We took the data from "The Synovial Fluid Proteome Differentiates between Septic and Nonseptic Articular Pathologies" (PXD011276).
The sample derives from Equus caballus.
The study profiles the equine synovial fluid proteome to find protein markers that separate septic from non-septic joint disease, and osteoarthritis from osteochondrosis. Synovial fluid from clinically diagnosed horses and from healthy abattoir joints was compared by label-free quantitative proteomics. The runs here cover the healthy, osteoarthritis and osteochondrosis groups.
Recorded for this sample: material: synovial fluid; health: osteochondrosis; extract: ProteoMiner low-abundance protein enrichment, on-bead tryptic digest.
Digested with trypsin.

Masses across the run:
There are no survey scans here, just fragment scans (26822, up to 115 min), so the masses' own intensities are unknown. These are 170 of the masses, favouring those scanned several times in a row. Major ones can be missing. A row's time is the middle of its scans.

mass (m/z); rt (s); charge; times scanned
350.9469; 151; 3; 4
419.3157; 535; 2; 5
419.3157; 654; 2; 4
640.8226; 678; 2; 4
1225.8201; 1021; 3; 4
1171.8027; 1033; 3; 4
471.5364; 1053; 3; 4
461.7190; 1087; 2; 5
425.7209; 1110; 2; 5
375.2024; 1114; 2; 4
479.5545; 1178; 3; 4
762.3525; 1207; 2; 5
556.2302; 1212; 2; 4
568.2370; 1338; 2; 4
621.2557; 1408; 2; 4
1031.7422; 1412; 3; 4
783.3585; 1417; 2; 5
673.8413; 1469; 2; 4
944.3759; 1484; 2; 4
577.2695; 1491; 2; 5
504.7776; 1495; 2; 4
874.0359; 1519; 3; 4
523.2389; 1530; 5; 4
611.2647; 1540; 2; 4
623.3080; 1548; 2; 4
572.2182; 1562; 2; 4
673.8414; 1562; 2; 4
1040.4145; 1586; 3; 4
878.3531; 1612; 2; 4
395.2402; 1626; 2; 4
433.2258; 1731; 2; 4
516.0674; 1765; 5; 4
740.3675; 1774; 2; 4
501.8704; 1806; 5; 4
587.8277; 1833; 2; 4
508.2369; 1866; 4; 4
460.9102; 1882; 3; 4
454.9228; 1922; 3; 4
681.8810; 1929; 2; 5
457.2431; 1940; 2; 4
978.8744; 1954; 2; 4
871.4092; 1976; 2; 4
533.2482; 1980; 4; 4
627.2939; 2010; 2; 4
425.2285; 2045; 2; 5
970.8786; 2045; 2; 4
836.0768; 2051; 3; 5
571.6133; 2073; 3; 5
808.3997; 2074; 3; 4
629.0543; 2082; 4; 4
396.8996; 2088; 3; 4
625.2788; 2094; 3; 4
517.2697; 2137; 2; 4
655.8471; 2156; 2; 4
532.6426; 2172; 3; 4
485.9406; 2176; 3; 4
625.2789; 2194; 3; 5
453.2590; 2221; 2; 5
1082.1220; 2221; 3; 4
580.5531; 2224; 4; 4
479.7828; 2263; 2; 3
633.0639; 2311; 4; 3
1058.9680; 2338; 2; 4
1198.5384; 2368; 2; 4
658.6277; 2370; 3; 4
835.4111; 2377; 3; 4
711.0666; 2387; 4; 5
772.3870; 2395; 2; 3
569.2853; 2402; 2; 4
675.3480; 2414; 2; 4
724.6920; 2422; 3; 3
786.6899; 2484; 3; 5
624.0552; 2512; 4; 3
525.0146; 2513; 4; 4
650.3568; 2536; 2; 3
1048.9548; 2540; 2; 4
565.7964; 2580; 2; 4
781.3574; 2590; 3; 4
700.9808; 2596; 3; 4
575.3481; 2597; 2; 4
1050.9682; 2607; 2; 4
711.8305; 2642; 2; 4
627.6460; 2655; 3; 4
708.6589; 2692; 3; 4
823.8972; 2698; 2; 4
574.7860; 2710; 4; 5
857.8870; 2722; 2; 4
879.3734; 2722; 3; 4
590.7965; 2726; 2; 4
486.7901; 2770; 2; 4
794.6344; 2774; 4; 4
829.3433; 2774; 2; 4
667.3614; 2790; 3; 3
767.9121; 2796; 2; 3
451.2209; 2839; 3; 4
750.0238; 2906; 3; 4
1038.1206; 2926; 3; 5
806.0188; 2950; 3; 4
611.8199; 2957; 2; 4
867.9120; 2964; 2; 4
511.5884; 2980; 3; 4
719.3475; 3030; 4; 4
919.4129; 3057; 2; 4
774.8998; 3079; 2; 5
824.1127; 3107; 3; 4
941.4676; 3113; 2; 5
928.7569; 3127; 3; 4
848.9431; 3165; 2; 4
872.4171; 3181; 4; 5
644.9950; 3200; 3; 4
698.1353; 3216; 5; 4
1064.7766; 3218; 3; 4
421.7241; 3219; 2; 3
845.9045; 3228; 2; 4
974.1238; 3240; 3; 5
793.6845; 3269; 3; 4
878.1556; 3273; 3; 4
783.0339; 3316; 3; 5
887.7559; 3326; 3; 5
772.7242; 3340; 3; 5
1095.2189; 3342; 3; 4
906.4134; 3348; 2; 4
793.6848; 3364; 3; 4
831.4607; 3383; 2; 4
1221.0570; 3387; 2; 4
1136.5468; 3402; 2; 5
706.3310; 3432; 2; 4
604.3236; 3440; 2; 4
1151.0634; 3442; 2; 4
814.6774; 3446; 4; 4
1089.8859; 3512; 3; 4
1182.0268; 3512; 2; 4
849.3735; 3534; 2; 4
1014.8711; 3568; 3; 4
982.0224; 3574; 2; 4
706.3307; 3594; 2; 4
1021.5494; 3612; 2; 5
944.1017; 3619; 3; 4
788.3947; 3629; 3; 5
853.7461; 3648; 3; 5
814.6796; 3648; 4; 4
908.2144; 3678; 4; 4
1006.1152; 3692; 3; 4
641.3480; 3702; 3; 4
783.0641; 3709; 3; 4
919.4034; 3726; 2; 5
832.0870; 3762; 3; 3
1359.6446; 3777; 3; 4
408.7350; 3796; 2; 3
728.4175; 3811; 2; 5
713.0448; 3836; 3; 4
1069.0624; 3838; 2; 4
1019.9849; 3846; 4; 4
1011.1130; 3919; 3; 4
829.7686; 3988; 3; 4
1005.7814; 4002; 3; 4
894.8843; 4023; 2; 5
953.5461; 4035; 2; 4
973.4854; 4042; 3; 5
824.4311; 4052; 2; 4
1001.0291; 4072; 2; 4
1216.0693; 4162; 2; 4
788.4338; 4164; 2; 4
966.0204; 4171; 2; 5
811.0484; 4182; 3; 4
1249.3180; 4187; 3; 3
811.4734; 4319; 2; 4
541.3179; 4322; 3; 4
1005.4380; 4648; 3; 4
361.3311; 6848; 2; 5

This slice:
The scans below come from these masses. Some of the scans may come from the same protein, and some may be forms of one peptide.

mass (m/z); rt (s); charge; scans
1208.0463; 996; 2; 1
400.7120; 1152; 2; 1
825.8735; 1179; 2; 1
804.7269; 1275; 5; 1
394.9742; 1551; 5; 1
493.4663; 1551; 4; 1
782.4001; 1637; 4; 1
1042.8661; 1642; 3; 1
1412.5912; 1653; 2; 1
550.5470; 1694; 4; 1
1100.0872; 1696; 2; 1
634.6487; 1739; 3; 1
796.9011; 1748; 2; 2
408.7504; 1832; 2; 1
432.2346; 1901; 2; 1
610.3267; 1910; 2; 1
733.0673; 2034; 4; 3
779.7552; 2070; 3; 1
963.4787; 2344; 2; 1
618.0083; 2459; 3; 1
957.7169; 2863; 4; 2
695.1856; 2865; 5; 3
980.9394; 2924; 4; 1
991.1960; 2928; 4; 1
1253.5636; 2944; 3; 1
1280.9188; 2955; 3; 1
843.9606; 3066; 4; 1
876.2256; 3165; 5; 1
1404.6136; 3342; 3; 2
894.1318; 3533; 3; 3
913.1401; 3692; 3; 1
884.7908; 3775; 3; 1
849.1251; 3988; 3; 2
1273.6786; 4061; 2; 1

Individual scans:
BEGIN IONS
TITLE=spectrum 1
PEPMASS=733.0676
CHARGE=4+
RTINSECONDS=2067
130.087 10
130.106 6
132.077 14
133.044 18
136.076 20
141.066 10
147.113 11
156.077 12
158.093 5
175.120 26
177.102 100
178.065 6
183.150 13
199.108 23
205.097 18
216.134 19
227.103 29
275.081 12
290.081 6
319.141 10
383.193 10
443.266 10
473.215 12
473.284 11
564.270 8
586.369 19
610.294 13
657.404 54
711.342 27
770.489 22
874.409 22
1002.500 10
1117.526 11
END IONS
ID: GFNC(+57.02)ESKPEPEETC(+57.02)FDKYTGNTYR (0.90)
Source protein: Fibronectin (FN1, Q28377)
Annotated peaks: imm C(cam) 133.04, imm Y 136.08, y1-NH3 158.09, y1 175.12, a2 177.10, internal PE-CO 199.11, b2 205.10, internal SK 216.13, internal PE 227.10, internal NC(+57.02) 275.08, internal C(+57.02)E 290.08, b3 319.14, y5 610.29, y6 711.34, y7 874.41, y8 1002.50, y9 1117.53

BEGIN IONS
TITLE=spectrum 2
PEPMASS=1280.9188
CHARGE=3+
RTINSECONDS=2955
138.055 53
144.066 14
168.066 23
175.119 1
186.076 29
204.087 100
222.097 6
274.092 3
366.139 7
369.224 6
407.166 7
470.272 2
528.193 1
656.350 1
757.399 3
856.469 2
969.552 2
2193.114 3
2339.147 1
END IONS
ID: FIN(+1850.69)ETESTVIVTWTPPR (0.90)
Source protein: Fibronectin (FN1, Q28377)
Annotated peaks: oxonium HexNAc fragment 138.06, oxonium HexNAc fragment 144.07, oxonium HexNAc-2H2O 168.07, y1 175.12, oxonium HexNAc-H2O 186.08, oxonium HexNAc 204.09, oxonium HexHexNAc 366.14, y3 369.22, y4 470.27, oxonium Hex2HexNAc 528.19, y5 656.35, y6 757.40, y7 856.47, y8 969.55, Y1 2193.11, Y1+Fuc 2339.15

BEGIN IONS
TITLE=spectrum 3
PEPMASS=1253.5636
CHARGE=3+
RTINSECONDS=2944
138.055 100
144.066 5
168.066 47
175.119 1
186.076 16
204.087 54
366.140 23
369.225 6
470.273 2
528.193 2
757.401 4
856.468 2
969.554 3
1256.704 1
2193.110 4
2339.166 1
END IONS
ID: FIN(+1768.64)ETESTVIVTWTPPR (0.90)
Source protein: Fibronectin (FN1, Q28377)
Annotated peaks: oxonium HexNAc fragment 138.06, oxonium HexNAc fragment 144.07, oxonium HexNAc-2H2O 168.07, y1 175.12, oxonium HexNAc-H2O 186.08, oxonium HexNAc 204.09, oxonium HexHexNAc 366.14, y3 369.23, y4 470.27, oxonium Hex2HexNAc 528.19, y6 757.40, y7 856.47, y8 969.55, y11 1256.70, Y1 2193.11, Y1+Fuc 2339.17

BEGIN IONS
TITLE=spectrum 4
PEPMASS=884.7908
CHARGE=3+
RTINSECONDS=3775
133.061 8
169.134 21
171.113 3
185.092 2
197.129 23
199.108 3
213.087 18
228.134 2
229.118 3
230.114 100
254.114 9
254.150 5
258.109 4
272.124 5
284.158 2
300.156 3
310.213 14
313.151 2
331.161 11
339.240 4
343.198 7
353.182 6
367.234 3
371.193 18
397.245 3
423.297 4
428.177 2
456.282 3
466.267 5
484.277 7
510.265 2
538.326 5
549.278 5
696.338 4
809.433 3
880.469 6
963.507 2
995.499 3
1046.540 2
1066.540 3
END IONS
ID: SSPVIIDASTAIDAPSNLHFLATTPN (0.60)
Source protein: Fibronectin (FN1, Q28377), if the peptide is right
Annotated peaks: y1 133.06, internal PV-CO 169.13, internal TP-CO 171.11, internal SP 185.09, internal PV 197.13, internal TP 199.11, y2-NH3 213.09, internal NL 228.13, internal ID 229.12, y2 230.11, b3-H2O 254.11, b3 272.12, internal IDA 300.16, internal PVI 310.21, y3-H2O 313.15, y3 331.16, a4 343.20, b4-H2O 353.18, b4 371.19, internal SPVI 397.25, internal PVII 423.30, a5 456.28, b5-H2O 466.27, b5 484.28, internal PVIID 538.33, internal PSNLH 549.28

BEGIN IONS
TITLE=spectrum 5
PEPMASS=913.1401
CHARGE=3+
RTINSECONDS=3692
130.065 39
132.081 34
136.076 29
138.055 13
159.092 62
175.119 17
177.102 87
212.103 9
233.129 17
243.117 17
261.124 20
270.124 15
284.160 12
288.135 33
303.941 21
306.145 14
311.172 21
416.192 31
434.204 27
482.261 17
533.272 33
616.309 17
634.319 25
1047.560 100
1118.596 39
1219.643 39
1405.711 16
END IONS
ID: (+57.02)-FTQVTPTSLTAQWTAPNVQLTGYR (0.40)
Source protein: Fibronectin (FN1, Q28377), if the peptide is right
Annotated peaks: imm Y 136.08, imm W 159.09, y1 175.12, a1 177.10, internal PN 212.10, b2-H2O 288.14, b2 306.15, internal PNV 311.17, b3-H2O 416.19, b3 434.20, b4 533.27, b5-H2O 616.31, b5 634.32, y9 1047.56, y10 1118.60, y11 1219.64, y12 1405.71

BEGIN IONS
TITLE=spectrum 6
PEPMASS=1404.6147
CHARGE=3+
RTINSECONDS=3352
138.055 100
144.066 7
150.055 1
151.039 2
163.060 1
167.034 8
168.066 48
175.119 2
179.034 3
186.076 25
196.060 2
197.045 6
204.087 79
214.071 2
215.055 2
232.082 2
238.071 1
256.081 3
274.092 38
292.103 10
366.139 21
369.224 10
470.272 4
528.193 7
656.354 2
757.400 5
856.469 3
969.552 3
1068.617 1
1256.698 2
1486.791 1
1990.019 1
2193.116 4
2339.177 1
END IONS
ID: FIN(+2221.79)ETESTVIVTWTPPR (0.90)
Source protein: Fibronectin (FN1, Q28377)
Annotated peaks: oxonium HexNAc fragment 138.06, oxonium HexNAc fragment 144.07, oxonium HexNAc-2H2O 168.07, y1 175.12, oxonium HexNAc-H2O 186.08, oxonium HexNAc 204.09, oxonium NeuAc-H2O 274.09, oxonium NeuAc 292.10, oxonium HexHexNAc 366.14, y3 369.22, y4 470.27, oxonium Hex2HexNAc 528.19, y5 656.35, y6 757.40, y7 856.47, y8 969.55, y9 1068.62, y11 1256.70, y13 1486.79, Y0 1990.02, Y1 2193.12, Y1+Fuc 2339.18

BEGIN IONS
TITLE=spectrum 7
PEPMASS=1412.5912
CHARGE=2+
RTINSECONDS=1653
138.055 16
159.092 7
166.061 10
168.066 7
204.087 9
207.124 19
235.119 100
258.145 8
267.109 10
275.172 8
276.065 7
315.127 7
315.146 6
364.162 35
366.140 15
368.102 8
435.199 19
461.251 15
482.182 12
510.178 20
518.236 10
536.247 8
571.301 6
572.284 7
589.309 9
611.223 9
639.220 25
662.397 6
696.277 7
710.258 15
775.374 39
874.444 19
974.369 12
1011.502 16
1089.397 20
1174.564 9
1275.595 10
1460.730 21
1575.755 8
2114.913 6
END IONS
ID: C(+57.02)DPHEATC(+57.02)YDDGKTYHVGEQWQK (0.99)
Source protein: Fibronectin (FN1, Q28377)
Annotated peaks: imm W 159.09, internal PH-CO 207.12, internal PH 235.12, y2-NH3 258.15, internal HE 267.11, y2 275.17, b2 276.07, internal GEQ 315.13, internal QW 315.15, internal PHE 364.16, internal PHEA 435.20, y3 461.25, a4 482.18, b4 510.18, internal PHEAT 536.25, y4-H2O 571.30, y4-NH3 572.28, y4 589.31, a5 611.22, b5 639.22, internal PHEATC(+57.02) 696.28, b6 710.26, y6 775.37, y7 874.44, y8 1011.50, y9 1174.56, y12 1460.73, y13 1575.76, y17 2114.91

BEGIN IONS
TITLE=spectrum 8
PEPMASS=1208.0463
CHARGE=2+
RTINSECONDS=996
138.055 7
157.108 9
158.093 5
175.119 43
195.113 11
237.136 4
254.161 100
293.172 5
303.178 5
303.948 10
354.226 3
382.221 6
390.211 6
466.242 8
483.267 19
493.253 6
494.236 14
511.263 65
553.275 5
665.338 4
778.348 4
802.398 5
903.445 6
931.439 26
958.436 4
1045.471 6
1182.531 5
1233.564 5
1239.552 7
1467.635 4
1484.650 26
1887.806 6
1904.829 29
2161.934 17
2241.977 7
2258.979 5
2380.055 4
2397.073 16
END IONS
ID: RPGAEPGHEGSTGHSYNQYSQR (0.99)
Source protein: Fibronectin (FN1, Q28377)
Annotated peaks: y1-H2O 157.11, y1-NH3 158.09, y1 175.12, b2-NH3 237.14, b2 254.16, b3-H2O 293.17, y2 303.18, a4 354.23, b4 382.22, y3 390.21, a5 483.27, b5-H2O 493.25, b5-NH3 494.24, b5 511.26, y4 553.28, b7 665.34, y6-NH3 778.35, b8 802.40, a9 903.45, b9 931.44, y7 958.44, y8 1045.47, y9 1182.53, b13 1233.56, y10 1239.55, y13-NH3 1467.64, y13 1484.65, y17-NH3 1887.81, y17 1904.83, y20 2161.93, y21 2258.98

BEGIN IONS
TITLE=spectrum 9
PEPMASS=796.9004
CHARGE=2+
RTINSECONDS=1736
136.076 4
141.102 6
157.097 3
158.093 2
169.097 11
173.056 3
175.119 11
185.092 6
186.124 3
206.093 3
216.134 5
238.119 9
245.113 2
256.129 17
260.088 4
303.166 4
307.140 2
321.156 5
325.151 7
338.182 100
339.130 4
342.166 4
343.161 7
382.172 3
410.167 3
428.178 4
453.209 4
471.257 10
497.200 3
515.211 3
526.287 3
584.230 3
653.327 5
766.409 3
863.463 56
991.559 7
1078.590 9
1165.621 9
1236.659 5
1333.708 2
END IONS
ID: GDSPASSKPISIDYR (0.99)
Source protein: Fibronectin (FN1, Q28377)
Annotated peaks: imm Y 136.08, internal PA-CO 141.10, internal SP-CO 157.10, y1-NH3 158.09, internal PA 169.10, b2 173.06, y1 175.12, internal SP 185.09, internal SK 216.13, internal SPA-H2O 238.12, internal SPA 256.13, b3 260.09, internal SSK 303.17, y2-NH3 321.16, y2 338.18, b4-H2O 339.13, internal SPAS 343.16, b5-H2O 410.17, b5 428.18, y3 453.21, internal PASSK 471.26, b6-H2O 497.20, b6 515.21, internal PISID 526.29, b7-H2O 584.23, y5 653.33, y6 766.41, y7 863.46, y8 991.56, y9 1078.59, y10 1165.62, y11 1236.66, y12 1333.71

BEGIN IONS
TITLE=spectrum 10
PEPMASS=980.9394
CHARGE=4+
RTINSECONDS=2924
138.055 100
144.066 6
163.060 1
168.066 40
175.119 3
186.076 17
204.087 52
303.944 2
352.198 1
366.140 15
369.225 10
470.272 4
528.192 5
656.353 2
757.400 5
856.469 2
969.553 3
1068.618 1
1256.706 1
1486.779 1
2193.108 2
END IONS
ID: unknown

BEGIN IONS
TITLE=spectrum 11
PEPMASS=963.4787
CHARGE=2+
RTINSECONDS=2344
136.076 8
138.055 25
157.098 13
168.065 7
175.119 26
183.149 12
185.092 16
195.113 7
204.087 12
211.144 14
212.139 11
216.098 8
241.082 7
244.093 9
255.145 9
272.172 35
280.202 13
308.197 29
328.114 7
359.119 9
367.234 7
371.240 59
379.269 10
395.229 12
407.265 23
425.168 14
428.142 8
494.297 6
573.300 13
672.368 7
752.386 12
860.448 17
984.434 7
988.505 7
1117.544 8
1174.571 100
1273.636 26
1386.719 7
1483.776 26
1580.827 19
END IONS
ID: EESPPLVGQ(+0.98)QSTVSDVPR (0.95)
Source protein: Fibronectin (FN1, Q28377)
Annotated peaks: internal VG 157.10, y1 175.12, internal PL-CO 183.15, internal SP 185.09, internal PP 195.11, internal PL 211.14, internal QS 216.10, b2-H2O 241.08, y2-NH3 255.15, y2 272.17, internal PPL 308.20, b3-H2O 328.11, internal PLVG 367.23, y3 371.24, internal SPPL 395.23, internal PPLV 407.27, b4-H2O 425.17, y5 573.30, y6 672.37, b7 752.39, y8 860.45, y9 988.51, y10 1117.54, y11 1174.57, y12 1273.64, y13 1386.72, y14 1483.78, y15 1580.83

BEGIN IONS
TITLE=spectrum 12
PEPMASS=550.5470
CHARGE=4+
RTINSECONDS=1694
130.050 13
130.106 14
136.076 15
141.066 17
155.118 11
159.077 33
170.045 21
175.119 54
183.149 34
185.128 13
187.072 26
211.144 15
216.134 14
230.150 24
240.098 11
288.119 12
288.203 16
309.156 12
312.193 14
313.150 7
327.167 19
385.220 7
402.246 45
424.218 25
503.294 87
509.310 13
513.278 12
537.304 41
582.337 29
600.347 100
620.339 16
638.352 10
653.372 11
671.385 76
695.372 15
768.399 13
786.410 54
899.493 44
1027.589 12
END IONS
ID: ESKPLTGEQTTKLDAPTNLR (0.90)
Source protein: Fibronectin (FN1, Q28377)
Annotated peaks: internal TG-H2O 141.07, internal TG 159.08, y1 175.12, internal PL-CO 183.15, internal GE 187.07, internal PL 211.14, internal SK 216.13, internal TK 230.15, internal TGE 288.12, y2 288.20, internal PLT 312.19, internal PTN 313.15, b3-H2O 327.17, y3-NH3 385.22, y3 402.25, b4-H2O 424.22, y4 503.29, b5-H2O 537.30, y5-H2O 582.34, y5 600.35, b6-H2O 638.35, y6-H2O 653.37, y6 671.39, b7-H2O 695.37, y7-H2O 768.40, y7 786.41, y8 899.49, y9 1027.59

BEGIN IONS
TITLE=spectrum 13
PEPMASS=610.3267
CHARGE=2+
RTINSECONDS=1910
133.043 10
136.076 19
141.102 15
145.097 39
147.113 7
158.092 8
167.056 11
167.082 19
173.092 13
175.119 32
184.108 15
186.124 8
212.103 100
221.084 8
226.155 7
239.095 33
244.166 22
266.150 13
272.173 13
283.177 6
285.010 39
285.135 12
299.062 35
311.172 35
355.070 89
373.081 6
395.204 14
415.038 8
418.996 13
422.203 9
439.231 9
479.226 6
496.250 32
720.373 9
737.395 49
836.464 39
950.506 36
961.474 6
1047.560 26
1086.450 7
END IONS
ID: TAPNVQLTGYR (0.99)
Source protein: Fibronectin (FN1, Q28377)
Annotated peaks: imm Y 136.08, a2 145.10, y1-NH3 158.09, b2 173.09, y1 175.12, internal PNV 311.17, y3 395.20, internal PNVQ 439.23, y4-NH3 479.23, y4 496.25, y6-NH3 720.37, y6 737.40, y7 836.46, y8 950.51, y9 1047.56

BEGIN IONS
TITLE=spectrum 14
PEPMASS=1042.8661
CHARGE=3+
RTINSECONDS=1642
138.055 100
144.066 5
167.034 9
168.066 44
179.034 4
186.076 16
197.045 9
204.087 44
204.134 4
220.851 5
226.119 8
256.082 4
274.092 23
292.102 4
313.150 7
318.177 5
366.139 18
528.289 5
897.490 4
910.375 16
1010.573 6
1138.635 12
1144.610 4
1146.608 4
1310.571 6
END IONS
ID: KRQDQQIIQPQSPVAVGQSKPGC(+57.02)YDNGK (0.90)
Source protein: Fibronectin (FN1, Q28377)
Annotated peaks: y2 204.13, y3 318.18, b4 528.29, b7 897.49, y8 910.38, b8 1010.57, b9 1138.64, y12 1310.57

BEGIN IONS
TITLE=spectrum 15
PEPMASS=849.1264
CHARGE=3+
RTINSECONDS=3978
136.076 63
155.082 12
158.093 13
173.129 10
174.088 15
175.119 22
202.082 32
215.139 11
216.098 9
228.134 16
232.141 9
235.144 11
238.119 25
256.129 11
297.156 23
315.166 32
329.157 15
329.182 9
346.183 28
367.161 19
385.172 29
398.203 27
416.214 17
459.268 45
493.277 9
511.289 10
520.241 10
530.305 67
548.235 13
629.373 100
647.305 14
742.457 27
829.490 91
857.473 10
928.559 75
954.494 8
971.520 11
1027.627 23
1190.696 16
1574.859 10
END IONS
ID: NSITLTNLNPGTEYVVSIVALNGR (0.99)
Source protein: Fibronectin (FN1, Q28377)
Annotated peaks: imm Y 136.08, internal PG 155.08, y1-NH3 158.09, a2 174.09, y1 175.12, b2 202.08, internal IT 215.14, internal TN 216.10, internal NL 228.13, y2 232.14, internal PGT-H2O 238.12, internal PGT 256.13, b3-H2O 297.16, b3 315.17, y3-NH3 329.16, internal LTN 329.18, y3 346.18, internal PGTE 385.17, b4-H2O 398.20, b4 416.21, y4 459.27, b5-H2O 511.29, y5 530.31, internal PGTEY 548.24, y6 629.37, internal PGTEYV 647.31, y7 742.46, y8 829.49, b8 857.47, y9 928.56, b9-NH3 954.49, b9 971.52, y10 1027.63, y11 1190.70, y15 1574.86

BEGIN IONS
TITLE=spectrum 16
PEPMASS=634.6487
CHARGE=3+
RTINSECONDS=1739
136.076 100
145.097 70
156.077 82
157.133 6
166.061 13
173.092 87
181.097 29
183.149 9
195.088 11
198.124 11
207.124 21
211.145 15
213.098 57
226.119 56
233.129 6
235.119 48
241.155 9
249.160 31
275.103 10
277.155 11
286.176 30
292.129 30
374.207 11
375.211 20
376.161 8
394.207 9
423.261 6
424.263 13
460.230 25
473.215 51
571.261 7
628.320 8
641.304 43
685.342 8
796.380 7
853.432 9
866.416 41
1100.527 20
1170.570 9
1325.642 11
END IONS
ID: TAIYQPQPHPQPAPYGH (0.99)
Source protein: Fibronectin (FN1, Q28377)
Annotated peaks: imm Y 136.08, a2 145.10, y1 156.08, b2 173.09, y2-H2O 195.09, internal QP-CO 198.12, internal PH-CO 207.12, y2 213.10, internal QP 226.12, internal PH 235.12, internal IY-CO 249.16, internal IY 277.16, b3 286.18, internal YQ 292.13, y3 376.16, internal PQPA 394.21, internal PQPH 460.23, y4 473.22, internal PHPQPA 628.32, y6 641.30, internal PQPHPQ 685.34, y8 866.42, y10 1100.53, y12 1325.64

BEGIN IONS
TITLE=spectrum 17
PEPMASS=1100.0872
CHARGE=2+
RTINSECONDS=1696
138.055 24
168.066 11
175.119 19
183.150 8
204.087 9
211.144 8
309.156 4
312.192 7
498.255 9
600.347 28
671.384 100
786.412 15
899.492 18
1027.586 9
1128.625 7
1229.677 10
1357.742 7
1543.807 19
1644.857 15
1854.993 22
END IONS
The same neutral mass as scan 12, in a different charge state and at about the same time. Shared peaks include scan 12's y1, y5, y6, y7, y8 and y9.
ID: ESKPLTGEQTTKLDAPTNLR (0.99)
Source protein: Fibronectin (FN1, Q28377)
Annotated peaks: y1 175.12, internal PL-CO 183.15, internal PL 211.14, internal PLT 312.19, internal PLTGE 498.26, y5 600.35, y6 671.38, y7 786.41, y8 899.49, y9 1027.59, y11 1229.68, y12 1357.74, y14 1543.81, y15 1644.86, y17 1854.99

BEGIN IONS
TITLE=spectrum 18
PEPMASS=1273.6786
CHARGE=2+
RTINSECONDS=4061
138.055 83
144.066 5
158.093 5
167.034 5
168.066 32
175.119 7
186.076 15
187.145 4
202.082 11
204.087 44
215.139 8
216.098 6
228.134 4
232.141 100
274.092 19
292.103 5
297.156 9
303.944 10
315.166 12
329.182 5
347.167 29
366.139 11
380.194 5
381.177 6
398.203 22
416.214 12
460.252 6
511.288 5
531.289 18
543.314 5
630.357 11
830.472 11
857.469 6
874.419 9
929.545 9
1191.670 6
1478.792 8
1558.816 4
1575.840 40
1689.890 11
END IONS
Compared with scan 15, this peptide measures about 0.99 Da heavier. The peaks in common include that scan's b2, b3, b4, b8, y1 and y2. Shifted by that mass: scan 15's y3 to 347.17, y4 to 460.25, y5 to 531.29, y8 to 830.47, y9 to 929.55.
ID: NSITLTNLNPGTEYVVSIVALN(+0.98)GR (0.99)
Source protein: Fibronectin (FN1, Q28377)
Annotated peaks: y1-NH3 158.09, y1 175.12, internal IT-CO 187.15, b2 202.08, internal IT 215.14, internal TN 216.10, internal NL 228.13, y2 232.14, b3-H2O 297.16, b3 315.17, internal LTN 329.18, y3 347.17, b4-H2O 398.20, b4 416.21, y4 460.25, b5-H2O 511.29, y5 531.29, y8 830.47, b8 857.47, y9 929.55, y11 1191.67, y14 1478.79, y15-NH3 1558.82, y15 1575.84, y16 1689.89

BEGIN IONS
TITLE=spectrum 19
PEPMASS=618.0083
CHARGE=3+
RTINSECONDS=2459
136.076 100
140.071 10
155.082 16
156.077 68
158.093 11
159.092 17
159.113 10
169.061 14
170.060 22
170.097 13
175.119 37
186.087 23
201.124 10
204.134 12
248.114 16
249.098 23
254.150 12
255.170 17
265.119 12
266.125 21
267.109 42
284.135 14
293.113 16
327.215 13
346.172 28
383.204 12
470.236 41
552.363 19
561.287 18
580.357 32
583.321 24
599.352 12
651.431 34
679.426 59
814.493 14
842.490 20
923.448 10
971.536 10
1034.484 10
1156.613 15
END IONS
ID: GLRPGVVYEGQLISVQH (0.99)
Source protein: Fibronectin (FN1, Q28377)
Annotated peaks: imm Y 136.08, internal PG 155.08, y1 156.08, internal GQ-CO 158.09, internal GQ 186.09, internal IS 201.12, internal PGV 254.15, internal YE-CO 265.12, y2-H2O 266.13, y2-NH3 267.11, y2 284.14, internal YE 293.11, b3 327.22, y3 383.20, y4 470.24, a6 552.36, b6 580.36, y5 583.32, a7 651.43, b7 679.43, a8 814.49, b8 842.49, b9 971.54, b11 1156.61

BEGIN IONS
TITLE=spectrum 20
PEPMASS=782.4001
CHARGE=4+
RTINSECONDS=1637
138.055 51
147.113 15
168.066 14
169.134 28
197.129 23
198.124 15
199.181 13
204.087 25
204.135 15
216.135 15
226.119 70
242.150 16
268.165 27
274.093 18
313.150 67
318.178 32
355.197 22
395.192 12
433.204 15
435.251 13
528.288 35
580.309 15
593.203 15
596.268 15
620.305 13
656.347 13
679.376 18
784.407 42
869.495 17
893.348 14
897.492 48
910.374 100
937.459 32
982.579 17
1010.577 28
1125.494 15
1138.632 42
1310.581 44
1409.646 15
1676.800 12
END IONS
Same neutral mass as scan 14, at another charge and at about the same time. Shared peaks include scan 14's b4, b7, b8, b9, y2, y3, y8 and y12.
ID: KRQDQQIIQPQSPVAVGQSKPGC(+57.02)YDNGK (0.99)
Source protein: Fibronectin (FN1, Q28377)
Annotated peaks: y1 147.11, internal PV-CO 169.13, internal PV 197.13, internal QP-CO 198.12, y2 204.14, internal SK 216.14, internal QP 226.12, internal QI 242.15, internal PVA 268.17, internal PQS 313.15, y3 318.18, internal SPVA 355.20, y4 433.20, b4 528.29, internal PQSPVA 580.31, internal PGC(+57.02)YD 593.20, y5 596.27, b5 656.35, b6 784.41, a7 869.50, y8-NH3 893.35, b7 897.49, y8 910.37, a8 982.58, b8 1010.58, y10 1125.49, b9 1138.63, y12 1310.58, y13 1409.65, y16 1676.80

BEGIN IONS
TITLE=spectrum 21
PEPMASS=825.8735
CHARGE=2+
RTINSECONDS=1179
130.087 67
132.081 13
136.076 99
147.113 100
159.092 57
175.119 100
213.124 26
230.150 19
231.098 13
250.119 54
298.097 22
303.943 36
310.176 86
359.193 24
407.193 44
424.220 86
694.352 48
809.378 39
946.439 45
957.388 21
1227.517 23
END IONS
ID: KTEWC(+57.02)HDNGVNYK (0.99)
Source protein: a variant or close relative of Fibronectin (FN1, Q28377)
Annotated peaks: y1-NH3 130.09, imm Y 136.08, y1 147.11, imm W 159.09, b2-NH3 213.12, b2 230.15, internal TE 231.10, internal C(+57.02)H 298.10, y2 310.18, b3 359.19, y3-NH3 407.19, y3 424.22, y6 694.35, y7 809.38, y8 946.44, b7 957.39, b10 1227.52

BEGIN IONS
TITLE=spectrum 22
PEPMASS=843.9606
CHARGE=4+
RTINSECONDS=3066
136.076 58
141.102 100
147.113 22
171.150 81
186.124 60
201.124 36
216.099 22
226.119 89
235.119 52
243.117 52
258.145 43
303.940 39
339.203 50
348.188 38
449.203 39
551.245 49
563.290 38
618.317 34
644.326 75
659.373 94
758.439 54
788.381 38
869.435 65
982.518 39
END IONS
ID: (+57.02)-KTDELPQLVTLPHPNLHGPEILDVPSTVQK (0.35)
Source protein: Fibronectin (FN1, Q28377), if the peptide is right
Annotated peaks: y1 147.11, b1 186.12, y2-NH3 258.15, internal LPQ 339.20, b5 644.33, y6 659.37, y7 758.44, b7 869.44, b8 982.52

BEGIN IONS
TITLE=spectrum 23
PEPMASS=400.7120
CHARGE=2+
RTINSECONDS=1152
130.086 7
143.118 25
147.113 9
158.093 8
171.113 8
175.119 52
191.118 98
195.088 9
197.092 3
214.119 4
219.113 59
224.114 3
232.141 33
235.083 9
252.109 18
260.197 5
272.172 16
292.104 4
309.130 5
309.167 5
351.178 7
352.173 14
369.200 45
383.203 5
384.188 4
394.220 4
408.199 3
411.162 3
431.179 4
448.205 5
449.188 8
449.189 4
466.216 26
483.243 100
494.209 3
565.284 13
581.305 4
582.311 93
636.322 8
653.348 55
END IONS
ID: FAVNHGR (0.99)
Source protein: Fibronectin (FN1, Q28377)
Annotated peaks: internal AV-CO 143.12, y1-NH3 158.09, internal AV 171.11, y1 175.12, a2 191.12, internal HG 195.09, internal VN 214.12, b2 219.11, internal NH-CO 224.11, y2 232.14, internal NH 252.11, internal NHG 309.13, internal VNH 351.18, y3-NH3 352.17, y3 369.20, internal VNHG 408.20, y4-NH3 466.22, y4 483.24, y5-NH3 565.28, y5 582.31, y6-NH3 636.32, y6 653.35

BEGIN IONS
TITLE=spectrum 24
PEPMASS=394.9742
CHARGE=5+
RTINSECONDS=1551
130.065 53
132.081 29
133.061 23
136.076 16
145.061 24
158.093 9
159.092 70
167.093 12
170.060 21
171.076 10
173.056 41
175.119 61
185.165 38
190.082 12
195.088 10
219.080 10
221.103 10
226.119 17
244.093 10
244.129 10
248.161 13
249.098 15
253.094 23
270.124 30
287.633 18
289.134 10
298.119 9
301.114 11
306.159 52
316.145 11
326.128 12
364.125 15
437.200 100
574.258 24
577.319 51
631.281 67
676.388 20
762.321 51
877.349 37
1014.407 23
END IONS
ID: VGDQWDKQHDMGHMMR (0.99)
Source protein: Fibronectin (FN1, Q28377)
Annotated peaks: internal GD-CO 145.06, y1-NH3 158.09, imm W 159.09, internal GH-CO 167.09, internal GD 173.06, y1 175.12, internal GH 195.09, internal DQ 244.09, a3 244.13, internal HD 253.09, y4 2+ 287.63, y2-NH3 289.13, internal GDQ 301.11, y2 306.16, y5 2+ 316.15, internal MGH 326.13, y3 437.20, y4 574.26, y5 631.28, y6 762.32, y7 877.35, y8 1014.41

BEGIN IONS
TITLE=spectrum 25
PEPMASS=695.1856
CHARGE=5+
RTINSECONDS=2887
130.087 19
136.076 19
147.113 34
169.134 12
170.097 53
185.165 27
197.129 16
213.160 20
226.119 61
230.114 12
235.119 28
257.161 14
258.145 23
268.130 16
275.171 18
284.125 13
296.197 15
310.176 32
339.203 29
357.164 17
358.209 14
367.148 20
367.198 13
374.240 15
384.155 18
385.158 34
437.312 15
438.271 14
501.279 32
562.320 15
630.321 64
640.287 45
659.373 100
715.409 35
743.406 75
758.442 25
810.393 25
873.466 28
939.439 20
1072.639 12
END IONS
ID: RKTDELPQLVTLPHPNLHGPEILDVPSTVQK (0.90)
Source protein: Fibronectin (FN1, Q28377)
Annotated peaks: y1-NH3 130.09, y1 147.11, internal VP-CO 169.13, internal LV-CO 185.17, internal VP 197.13, internal LV 213.16, internal PQ 226.12, internal PH 235.12, y2-H2O 257.16, y2-NH3 258.15, y2 275.17, internal GPE 284.13, internal LPQ 339.20, y3 374.24, internal PQLV 438.27, b4 501.28, y5 562.32, b5 630.32, y6 659.37, a6 715.41, b6 743.41, y7 758.44, y8 873.47

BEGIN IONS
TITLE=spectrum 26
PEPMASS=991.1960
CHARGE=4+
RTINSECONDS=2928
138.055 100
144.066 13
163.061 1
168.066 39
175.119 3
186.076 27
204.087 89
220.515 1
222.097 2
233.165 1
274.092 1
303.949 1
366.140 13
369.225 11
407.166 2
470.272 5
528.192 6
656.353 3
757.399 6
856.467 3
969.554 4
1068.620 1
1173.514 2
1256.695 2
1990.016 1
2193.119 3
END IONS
ID: FINETESTVIVTWTPPR carrying about 1972 Da of N-glycan of unsettled composition (0.90)
Source protein: Fibronectin (FN1, Q28377)
Annotated peaks: oxonium HexNAc fragment 138.06, oxonium HexNAc fragment 144.07, oxonium HexNAc-2H2O 168.07, y1 175.12, oxonium HexNAc-H2O 186.08, oxonium HexNAc 204.09, a2 233.17, oxonium HexHexNAc 366.14, y3 369.23, y4 470.27, oxonium Hex2HexNAc 528.19, y5 656.35, y6 757.40, y7 856.47, y8 969.55, y9 1068.62, y11 1256.70, Y0 1990.02, Y1 2193.12

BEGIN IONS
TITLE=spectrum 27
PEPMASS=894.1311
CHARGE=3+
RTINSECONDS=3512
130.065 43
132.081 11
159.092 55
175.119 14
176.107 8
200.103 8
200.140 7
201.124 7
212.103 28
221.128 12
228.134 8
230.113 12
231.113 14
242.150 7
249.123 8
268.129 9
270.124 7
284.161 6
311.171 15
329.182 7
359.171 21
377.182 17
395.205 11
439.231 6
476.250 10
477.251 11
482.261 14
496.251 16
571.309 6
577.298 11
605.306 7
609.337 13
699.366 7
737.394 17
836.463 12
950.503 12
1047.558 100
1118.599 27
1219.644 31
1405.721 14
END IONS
Relative to scan 13, this peptide measures about 1460.73 Da heavier. Recurring here: that scan's y1, y3, y4, y6, y7, y8 and y9.
ID: FTQVTPTSLTAQWTAPNVQLTGYR (0.99)
Source protein: Fibronectin (FN1, Q28377)
Annotated peaks: imm W 159.09, y1 175.12, internal AQ 200.10, internal QV-CO 200.14, internal VT 201.12, internal PN 212.10, a2 221.13, internal QV 228.13, internal TQ 230.11, b2-H2O 231.11, internal QL 242.15, b2 249.12, internal PNV 311.17, internal TQV 329.18, b3-H2O 359.17, b3 377.18, y3 395.21, internal PNVQ 439.23, b4 476.25, y4 496.25, internal PTSLTA 571.31, b5 577.30, y5 609.34, y6 737.39, y7 836.46, y8 950.50, y9 1047.56, y10 1118.60, y11 1219.64, y12 1405.72

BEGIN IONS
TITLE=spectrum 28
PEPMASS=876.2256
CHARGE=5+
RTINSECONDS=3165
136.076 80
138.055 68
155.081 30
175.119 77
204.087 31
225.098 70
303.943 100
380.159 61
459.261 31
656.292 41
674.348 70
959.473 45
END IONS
ID: TPFITNPGYDNGN(+0.98)GIQLPGTSGQQPSVGQQMIFEEHGFRR via the M+1 peak (0.20); TPFITNPGYDN(+0.98)GNGIQLPGTSGQQPSVGQQMIFEEHGFRR via the M+1 peak (0.20); TPFITNPGYDNGNGIQLPGTSGQQPSVGQQMIFEEHGFRR via the M+2 peak (0.15)
The extra dalton could be deamidation or an isotope peak.
Source protein: Fibronectin (FN1, Q28377), if the peptide is right
Annotated peaks for the first candidate: imm Y 136.08, internal PG 155.08, y1 175.12, b4 459.26, b6 674.35, y16 2+ 959.47

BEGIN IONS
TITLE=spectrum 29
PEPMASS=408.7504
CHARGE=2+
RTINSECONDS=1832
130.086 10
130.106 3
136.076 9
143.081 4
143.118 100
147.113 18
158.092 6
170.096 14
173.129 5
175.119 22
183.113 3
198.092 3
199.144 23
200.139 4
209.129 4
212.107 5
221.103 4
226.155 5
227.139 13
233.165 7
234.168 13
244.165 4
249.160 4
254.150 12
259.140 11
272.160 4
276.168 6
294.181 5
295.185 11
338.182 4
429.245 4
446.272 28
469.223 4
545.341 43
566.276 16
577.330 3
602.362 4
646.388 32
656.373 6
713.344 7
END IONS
ID: (+57.02)-LTVGLTR (0.90)
Source protein: Fibronectin (FN1, Q28377)
Annotated peaks: a1 143.12, y1-NH3 158.09, y1 175.12, a2 244.17, b2-H2O 254.15, y2-NH3 259.14, b2 272.16, y2 276.17, y4-NH3 429.25, y4 446.27, y5 545.34, y6 646.39

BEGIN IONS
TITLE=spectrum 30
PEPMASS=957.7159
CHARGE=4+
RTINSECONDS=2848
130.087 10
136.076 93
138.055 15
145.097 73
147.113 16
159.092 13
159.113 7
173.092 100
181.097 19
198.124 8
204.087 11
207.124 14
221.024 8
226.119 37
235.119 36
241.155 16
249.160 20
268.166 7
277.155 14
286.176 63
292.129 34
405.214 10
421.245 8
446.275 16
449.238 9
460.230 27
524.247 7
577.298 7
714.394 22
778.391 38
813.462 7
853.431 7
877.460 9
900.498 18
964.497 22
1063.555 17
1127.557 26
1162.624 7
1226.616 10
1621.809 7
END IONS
ID: TAIYQPQPHPQPAPYGHC(+57.02)VTDSGVVYSVGM(+15.99)QWLK (0.90)
Source protein: Fibronectin (FN1, Q28377)
Annotated peaks: y1-NH3 130.09, imm Y 136.08, a2 145.10, y1 147.11, imm W 159.09, b2 173.09, internal QP-CO 198.12, internal PH-CO 207.12, internal QP 226.12, internal PH 235.12, internal IY-CO 249.16, b3-H2O 268.17, internal IY 277.16, b3 286.18, internal YQ 292.13, internal IYQ 405.21, a4 421.25, y3 446.28, b4 449.24, internal PQPH 460.23, b5 577.30, y6-CH4SO 714.39, y6 778.39, y7-CH4SO 813.46, y7 877.46, y8-CH4SO 900.50, y8 964.50, y9-CH4SO 1063.56, y9 1127.56, y10-CH4SO 1162.62, y10 1226.62

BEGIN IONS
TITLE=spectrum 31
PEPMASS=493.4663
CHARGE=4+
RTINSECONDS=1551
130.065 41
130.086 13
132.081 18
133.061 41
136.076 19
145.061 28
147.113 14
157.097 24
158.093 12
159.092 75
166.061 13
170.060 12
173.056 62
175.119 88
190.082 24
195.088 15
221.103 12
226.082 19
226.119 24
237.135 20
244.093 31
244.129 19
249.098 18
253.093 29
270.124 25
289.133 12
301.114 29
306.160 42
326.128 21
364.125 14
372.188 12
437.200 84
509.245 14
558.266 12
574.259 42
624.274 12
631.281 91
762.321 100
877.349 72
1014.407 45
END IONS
Same neutral mass as scan 24, at another charge and at about the same time. The peaks in common include scan 24's y1, y2, y3, y4, y5, y6, y7 and y8.
ID: VGDQWDKQHDMGHMMR (0.99)
Source protein: Fibronectin (FN1, Q28377)
Annotated peaks: internal GD-CO 145.06, b2 157.10, y1-NH3 158.09, imm W 159.09, internal GD 173.06, y1 175.12, internal GH 195.09, internal DQ 244.09, a3 244.13, internal HD 253.09, y2-NH3 289.13, internal GDQ 301.11, y2 306.16, internal MGH 326.13, internal DKQ 372.19, y3 437.20, internal DKQH 509.25, internal QWDK 558.27, y4 574.26, y5 631.28, y6 762.32, y7 877.35, y8 1014.41

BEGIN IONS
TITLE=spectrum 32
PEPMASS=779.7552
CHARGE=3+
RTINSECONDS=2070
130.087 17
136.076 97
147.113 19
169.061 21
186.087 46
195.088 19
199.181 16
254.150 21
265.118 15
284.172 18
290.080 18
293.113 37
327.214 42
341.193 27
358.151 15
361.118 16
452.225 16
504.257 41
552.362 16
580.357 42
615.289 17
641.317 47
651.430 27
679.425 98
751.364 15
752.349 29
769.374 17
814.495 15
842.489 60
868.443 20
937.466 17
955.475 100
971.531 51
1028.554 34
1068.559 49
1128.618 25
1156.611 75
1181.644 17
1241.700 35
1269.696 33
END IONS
Relative to scan 19, this peptide measures about 485.24 Da heavier. The peaks in common include scan 19's b3, b6, b7, b8, b9 and b11. Shifted by that mass: scan 19's y1 to 641.32 (y5 here), y2 to 769.37 (y6 here), y3 to 868.44 (y7 here), y4 to 955.48 (y8 here), y5 to 1068.56 (y9 here).
ID: GLRPGVVYEGQLISVQHYGHK (0.99)
Source protein: Fibronectin (FN1, Q28377)
Annotated peaks: y1-NH3 130.09, imm Y 136.08, y1 147.11, internal GQ 186.09, internal GH 195.09, internal PGV 254.15, internal YE-CO 265.12, y2 284.17, internal YE 293.11, b3 327.21, y3 341.19, internal HYG 358.15, internal SVQH 452.23, y4 504.26, a6 552.36, b6 580.36, y5 641.32, a7 651.43, b7 679.43, y6-NH3 752.35, y6 769.37, a8 814.50, b8 842.49, y7 868.44, y8-H2O 937.47, y8 955.48, b9 971.53, b10 1028.55, y9 1068.56, a11 1128.62, b11 1156.61, y10 1181.64, a12 1241.70, b12 1269.70

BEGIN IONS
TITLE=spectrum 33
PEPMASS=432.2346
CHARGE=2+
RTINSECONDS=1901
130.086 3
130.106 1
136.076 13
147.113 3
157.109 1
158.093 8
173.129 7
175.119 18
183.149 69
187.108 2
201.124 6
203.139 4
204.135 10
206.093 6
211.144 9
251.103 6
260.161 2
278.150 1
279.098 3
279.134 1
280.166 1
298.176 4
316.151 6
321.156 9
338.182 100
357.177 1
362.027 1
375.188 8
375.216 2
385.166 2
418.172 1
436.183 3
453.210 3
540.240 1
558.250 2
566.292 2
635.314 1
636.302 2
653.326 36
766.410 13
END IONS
Compared with scan 9, the neutral mass is about 729.33 Da lighter. The peaks in common include that scan's y1, y2, y3, y5 and y6.
ID: PISIDYR (0.99)
Source protein: Fibronectin (FN1, Q28377)
Annotated peaks: imm Y 136.08, y1-H2O 157.11, y1-NH3 158.09, internal IS-CO 173.13, y1 175.12, a2 183.15, internal IS 201.12, b2 211.14, internal DY-CO 251.10, internal DY 279.10, b3-H2O 280.17, b3 298.18, internal SID 316.15, y2-NH3 321.16, y2 338.18, y3-NH3 436.18, y3 453.21, y4 566.29, y5-H2O 635.31, y5-NH3 636.30, y5 653.33, y6 766.41

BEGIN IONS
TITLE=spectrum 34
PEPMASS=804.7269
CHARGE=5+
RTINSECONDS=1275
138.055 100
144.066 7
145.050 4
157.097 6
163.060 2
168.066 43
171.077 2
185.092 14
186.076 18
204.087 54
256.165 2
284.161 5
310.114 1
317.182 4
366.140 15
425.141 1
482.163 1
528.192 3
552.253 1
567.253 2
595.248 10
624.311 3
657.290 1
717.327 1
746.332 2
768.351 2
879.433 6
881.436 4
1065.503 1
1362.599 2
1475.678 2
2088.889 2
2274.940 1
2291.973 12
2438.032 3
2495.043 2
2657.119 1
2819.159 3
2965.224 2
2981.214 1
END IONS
ID: no reliable match

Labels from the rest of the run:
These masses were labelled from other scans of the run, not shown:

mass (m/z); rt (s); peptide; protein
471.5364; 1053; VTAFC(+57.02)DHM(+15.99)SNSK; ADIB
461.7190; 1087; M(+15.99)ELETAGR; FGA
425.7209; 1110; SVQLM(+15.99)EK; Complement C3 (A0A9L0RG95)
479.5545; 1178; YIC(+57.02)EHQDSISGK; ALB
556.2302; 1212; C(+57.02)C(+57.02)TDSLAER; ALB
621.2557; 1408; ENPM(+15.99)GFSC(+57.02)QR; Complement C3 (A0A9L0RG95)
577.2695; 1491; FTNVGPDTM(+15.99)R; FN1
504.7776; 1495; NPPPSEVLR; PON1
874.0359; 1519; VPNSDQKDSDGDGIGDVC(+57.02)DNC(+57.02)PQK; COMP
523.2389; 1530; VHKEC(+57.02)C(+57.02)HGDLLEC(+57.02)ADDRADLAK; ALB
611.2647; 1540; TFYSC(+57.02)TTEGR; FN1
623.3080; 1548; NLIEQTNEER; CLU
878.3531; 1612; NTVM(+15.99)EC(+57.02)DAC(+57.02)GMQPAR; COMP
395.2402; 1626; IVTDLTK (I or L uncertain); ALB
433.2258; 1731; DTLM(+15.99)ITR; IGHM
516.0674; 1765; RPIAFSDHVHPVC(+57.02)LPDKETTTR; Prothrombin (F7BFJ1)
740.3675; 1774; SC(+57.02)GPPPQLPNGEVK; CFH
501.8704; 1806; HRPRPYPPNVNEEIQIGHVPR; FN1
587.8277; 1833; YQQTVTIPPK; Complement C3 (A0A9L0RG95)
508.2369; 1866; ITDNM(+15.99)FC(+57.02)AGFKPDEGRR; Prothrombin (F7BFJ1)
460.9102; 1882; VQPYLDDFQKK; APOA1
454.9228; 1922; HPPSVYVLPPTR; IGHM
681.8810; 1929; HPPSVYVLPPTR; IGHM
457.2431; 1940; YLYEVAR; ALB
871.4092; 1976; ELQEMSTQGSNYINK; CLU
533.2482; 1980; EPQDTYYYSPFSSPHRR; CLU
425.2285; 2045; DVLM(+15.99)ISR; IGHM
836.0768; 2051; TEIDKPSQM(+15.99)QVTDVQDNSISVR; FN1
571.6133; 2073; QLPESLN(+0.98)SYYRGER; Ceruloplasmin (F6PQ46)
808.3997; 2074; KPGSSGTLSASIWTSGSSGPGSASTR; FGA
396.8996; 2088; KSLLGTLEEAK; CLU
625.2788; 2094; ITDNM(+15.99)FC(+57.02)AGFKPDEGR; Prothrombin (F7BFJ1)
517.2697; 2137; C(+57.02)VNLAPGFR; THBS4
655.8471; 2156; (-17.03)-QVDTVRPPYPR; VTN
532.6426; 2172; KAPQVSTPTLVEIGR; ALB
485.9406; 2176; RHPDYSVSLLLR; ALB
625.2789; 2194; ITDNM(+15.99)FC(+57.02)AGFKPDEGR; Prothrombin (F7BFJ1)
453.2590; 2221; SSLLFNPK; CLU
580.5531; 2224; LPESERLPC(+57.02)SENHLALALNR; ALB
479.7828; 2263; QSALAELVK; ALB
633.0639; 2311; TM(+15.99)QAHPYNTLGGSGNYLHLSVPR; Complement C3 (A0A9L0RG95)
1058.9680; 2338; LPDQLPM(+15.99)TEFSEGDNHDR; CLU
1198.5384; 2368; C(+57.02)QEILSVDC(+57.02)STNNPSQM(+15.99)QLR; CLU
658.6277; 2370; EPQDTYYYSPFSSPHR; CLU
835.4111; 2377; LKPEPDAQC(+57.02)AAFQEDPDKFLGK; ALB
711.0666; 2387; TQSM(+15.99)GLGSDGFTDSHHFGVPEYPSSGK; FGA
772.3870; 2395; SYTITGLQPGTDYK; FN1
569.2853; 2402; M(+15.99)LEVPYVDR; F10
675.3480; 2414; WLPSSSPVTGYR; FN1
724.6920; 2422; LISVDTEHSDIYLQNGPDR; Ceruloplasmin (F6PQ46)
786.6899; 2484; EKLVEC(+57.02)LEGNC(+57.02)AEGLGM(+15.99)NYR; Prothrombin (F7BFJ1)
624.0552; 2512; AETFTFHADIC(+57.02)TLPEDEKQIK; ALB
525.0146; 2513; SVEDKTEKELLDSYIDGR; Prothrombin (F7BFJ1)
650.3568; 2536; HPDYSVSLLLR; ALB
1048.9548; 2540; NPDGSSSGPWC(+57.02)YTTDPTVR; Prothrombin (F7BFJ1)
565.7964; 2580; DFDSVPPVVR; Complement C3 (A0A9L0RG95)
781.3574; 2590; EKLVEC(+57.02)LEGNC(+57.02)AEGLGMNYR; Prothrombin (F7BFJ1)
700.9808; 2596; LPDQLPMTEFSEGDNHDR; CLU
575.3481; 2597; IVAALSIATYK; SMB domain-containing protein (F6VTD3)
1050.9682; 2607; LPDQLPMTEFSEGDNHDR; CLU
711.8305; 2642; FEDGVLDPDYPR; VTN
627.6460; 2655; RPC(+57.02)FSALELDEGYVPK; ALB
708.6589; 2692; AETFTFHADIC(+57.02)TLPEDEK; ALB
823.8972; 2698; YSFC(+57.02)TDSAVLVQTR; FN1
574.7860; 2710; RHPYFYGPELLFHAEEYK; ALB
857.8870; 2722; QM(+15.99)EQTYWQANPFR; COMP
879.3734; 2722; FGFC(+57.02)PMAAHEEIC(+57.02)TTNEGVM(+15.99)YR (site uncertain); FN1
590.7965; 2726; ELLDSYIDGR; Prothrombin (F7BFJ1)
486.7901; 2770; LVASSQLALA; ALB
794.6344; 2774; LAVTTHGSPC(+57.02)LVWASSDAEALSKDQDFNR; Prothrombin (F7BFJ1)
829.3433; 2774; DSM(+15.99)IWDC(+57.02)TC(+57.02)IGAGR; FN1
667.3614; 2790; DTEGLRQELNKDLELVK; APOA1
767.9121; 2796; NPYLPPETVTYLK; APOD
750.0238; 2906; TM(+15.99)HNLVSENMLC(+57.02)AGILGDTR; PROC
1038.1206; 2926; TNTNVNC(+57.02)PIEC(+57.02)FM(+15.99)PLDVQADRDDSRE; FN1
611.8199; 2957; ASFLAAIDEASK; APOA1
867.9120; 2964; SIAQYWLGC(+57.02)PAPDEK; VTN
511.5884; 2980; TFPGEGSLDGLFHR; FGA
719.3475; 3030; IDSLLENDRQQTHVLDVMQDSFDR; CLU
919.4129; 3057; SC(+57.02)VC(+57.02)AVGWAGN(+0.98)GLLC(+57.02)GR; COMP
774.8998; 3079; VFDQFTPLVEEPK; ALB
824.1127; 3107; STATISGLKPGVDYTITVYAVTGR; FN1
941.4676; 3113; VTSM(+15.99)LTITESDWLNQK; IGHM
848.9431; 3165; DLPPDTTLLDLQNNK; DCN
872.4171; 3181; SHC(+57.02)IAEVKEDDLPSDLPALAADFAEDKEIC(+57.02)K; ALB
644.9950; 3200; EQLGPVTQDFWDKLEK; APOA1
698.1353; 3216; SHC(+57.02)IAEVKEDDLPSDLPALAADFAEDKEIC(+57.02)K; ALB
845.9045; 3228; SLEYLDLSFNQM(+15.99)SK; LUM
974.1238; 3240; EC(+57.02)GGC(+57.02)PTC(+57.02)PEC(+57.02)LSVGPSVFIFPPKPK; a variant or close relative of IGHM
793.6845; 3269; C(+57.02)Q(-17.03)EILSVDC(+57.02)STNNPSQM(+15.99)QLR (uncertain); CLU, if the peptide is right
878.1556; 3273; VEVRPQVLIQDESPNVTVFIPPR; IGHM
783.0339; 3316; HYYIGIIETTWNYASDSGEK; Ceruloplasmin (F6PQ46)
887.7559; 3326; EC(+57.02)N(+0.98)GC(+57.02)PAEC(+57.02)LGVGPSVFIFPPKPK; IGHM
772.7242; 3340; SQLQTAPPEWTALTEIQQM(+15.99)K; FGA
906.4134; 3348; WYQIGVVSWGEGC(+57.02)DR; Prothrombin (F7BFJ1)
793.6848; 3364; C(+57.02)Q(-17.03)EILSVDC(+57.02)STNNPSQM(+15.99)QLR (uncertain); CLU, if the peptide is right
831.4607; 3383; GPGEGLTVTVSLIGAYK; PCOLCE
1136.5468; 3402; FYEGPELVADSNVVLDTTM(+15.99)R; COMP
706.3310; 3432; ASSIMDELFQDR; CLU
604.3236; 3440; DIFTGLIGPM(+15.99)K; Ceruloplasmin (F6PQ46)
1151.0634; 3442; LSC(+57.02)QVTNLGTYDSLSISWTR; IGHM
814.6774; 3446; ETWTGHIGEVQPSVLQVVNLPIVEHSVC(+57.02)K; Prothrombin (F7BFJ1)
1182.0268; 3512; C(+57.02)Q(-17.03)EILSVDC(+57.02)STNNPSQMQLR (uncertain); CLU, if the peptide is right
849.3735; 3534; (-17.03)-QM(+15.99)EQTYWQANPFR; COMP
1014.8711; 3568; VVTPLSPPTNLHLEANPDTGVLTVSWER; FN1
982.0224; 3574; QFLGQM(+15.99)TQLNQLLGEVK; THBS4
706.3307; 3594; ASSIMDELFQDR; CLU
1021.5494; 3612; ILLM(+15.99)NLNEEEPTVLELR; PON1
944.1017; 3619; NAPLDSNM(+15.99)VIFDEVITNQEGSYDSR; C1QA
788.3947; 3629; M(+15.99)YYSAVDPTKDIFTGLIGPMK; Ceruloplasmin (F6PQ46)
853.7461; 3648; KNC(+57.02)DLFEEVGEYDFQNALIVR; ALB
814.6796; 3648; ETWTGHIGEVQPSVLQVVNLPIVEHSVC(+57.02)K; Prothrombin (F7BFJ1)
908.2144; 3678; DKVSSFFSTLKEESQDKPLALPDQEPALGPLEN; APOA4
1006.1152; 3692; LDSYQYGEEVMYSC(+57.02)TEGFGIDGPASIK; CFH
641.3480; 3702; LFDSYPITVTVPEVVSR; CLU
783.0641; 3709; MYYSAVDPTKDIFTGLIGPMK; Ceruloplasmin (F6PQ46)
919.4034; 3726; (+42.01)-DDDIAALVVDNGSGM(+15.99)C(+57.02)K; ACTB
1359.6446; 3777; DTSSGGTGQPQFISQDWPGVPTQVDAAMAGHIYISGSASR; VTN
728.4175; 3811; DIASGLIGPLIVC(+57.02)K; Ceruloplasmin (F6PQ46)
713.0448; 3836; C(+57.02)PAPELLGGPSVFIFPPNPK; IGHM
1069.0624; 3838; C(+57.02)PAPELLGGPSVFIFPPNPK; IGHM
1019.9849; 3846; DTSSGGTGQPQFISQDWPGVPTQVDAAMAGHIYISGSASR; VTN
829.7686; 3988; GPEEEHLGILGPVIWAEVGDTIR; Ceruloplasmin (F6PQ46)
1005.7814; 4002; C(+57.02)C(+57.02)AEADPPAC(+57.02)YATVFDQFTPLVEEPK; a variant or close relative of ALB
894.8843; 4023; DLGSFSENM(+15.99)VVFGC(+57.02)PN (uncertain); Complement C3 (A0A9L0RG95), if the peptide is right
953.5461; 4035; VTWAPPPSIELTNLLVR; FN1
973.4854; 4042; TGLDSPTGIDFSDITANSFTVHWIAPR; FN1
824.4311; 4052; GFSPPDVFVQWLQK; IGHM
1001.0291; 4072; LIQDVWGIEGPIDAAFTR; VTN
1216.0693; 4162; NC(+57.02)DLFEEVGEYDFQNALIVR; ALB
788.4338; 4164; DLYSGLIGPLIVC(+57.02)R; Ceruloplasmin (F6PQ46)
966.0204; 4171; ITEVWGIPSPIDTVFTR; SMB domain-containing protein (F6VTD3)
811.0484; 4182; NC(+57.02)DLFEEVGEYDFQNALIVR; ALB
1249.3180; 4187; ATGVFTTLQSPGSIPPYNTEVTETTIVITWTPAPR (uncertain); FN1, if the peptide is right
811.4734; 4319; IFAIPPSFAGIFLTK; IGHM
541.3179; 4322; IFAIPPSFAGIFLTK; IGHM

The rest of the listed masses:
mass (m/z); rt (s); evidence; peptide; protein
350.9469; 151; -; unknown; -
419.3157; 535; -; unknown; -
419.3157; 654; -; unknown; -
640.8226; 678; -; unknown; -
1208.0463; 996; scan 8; RPGAEPGHEGSTGHSYNQYSQR; FN1
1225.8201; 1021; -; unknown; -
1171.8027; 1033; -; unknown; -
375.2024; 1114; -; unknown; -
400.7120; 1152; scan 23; FAVNHGR; FN1
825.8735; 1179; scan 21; KTEWC(+57.02)HDNGVNYK; a variant or close relative of FN1
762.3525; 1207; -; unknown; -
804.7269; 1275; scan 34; unknown; -
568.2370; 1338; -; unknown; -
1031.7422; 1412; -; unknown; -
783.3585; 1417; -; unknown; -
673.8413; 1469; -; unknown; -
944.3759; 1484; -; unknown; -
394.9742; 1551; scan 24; VGDQWDKQHDMGHMMR; FN1
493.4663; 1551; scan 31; VGDQWDKQHDMGHMMR; FN1
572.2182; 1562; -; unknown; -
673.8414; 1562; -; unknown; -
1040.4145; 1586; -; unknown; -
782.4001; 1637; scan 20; KRQDQQIIQPQSPVAVGQSKPGC(+57.02)YDNGK; FN1
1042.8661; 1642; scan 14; KRQDQQIIQPQSPVAVGQSKPGC(+57.02)YDNGK; FN1
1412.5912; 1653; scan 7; C(+57.02)DPHEATC(+57.02)YDDGKTYHVGEQWQK; FN1
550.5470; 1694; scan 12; ESKPLTGEQTTKLDAPTNLR; FN1
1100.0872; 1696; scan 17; ESKPLTGEQTTKLDAPTNLR; FN1
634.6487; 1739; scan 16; TAIYQPQPHPQPAPYGH; FN1
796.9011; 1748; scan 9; GDSPASSKPISIDYR; FN1
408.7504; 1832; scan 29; (+57.02)-LTVGLTR; FN1
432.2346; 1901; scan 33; PISIDYR; FN1
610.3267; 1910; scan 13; TAPNVQLTGYR; FN1
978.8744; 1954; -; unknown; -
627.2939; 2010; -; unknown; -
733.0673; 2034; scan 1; GFNC(+57.02)ESKPEPEETC(+57.02)FDKYTGNTYR; FN1
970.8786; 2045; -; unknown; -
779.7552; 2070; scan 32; GLRPGVVYEGQLISVQHYGHK; FN1
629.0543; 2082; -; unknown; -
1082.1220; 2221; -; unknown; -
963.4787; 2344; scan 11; EESPPLVGQ(+0.98)QSTVSDVPR; FN1
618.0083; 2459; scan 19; GLRPGVVYEGQLISVQH; FN1
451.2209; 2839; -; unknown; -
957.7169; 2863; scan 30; TAIYQPQPHPQPAPYGHC(+57.02)VTDSGVVYSVGM(+15.99)QWLK; FN1
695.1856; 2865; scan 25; RKTDELPQLVTLPHPNLHGPEILDVPSTVQK; FN1
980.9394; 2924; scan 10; unknown; -
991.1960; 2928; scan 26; FINETESTVIVTWTPPR, glycosylated (about 1972 Da of glycan, composition uncertain); FN1
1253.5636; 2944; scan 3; FIN(+1768.64)ETESTVIVTWTPPR; FN1
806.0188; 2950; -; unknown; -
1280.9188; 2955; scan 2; FIN(+1850.69)ETESTVIVTWTPPR; FN1
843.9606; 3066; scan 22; (+57.02)-KTDELPQLVTLPHPNLHGPEILDVPSTVQK (only a guess); FN1, if the peptide is right
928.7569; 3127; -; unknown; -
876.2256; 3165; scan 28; TPFITNPGYDNGN(+0.98)GIQLPGTSGQQPSVGQQMIFEEHGFRR via the M+1 peak (only a guess); FN1, if the peptide is right
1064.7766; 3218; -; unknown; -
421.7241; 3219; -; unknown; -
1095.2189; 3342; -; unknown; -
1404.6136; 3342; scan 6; FIN(+2221.79)ETESTVIVTWTPPR; FN1
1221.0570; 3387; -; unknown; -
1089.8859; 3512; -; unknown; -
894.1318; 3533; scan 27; FTQVTPTSLTAQWTAPNVQLTGYR; FN1
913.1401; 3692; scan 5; (+57.02)-FTQVTPTSLTAQWTAPNVQLTGYR (only a guess); FN1, if the peptide is right
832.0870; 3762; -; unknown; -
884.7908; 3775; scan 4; SSPVIIDASTAIDAPSNLHFLATTPN (uncertain); FN1, if the peptide is right
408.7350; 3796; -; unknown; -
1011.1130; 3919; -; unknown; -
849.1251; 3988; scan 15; NSITLTNLNPGTEYVVSIVALNGR; FN1
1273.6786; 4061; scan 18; NSITLTNLNPGTEYVVSIVALN(+0.98)GR; FN1
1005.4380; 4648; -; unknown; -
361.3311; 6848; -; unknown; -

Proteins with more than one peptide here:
- Scans 1, 2, 3, 6, 7, 8, 9, 11, 12, 13, 14, 15, 16, 17, 18, 19, 20, 21, 23, 24, 25, 26, 27, 29, 30, 31, 32 and 33: 21 peptides of Fibronectin (FN1, Q28377) or of its close relatives. Scans 4, 5, 22 and 28 may belong here too.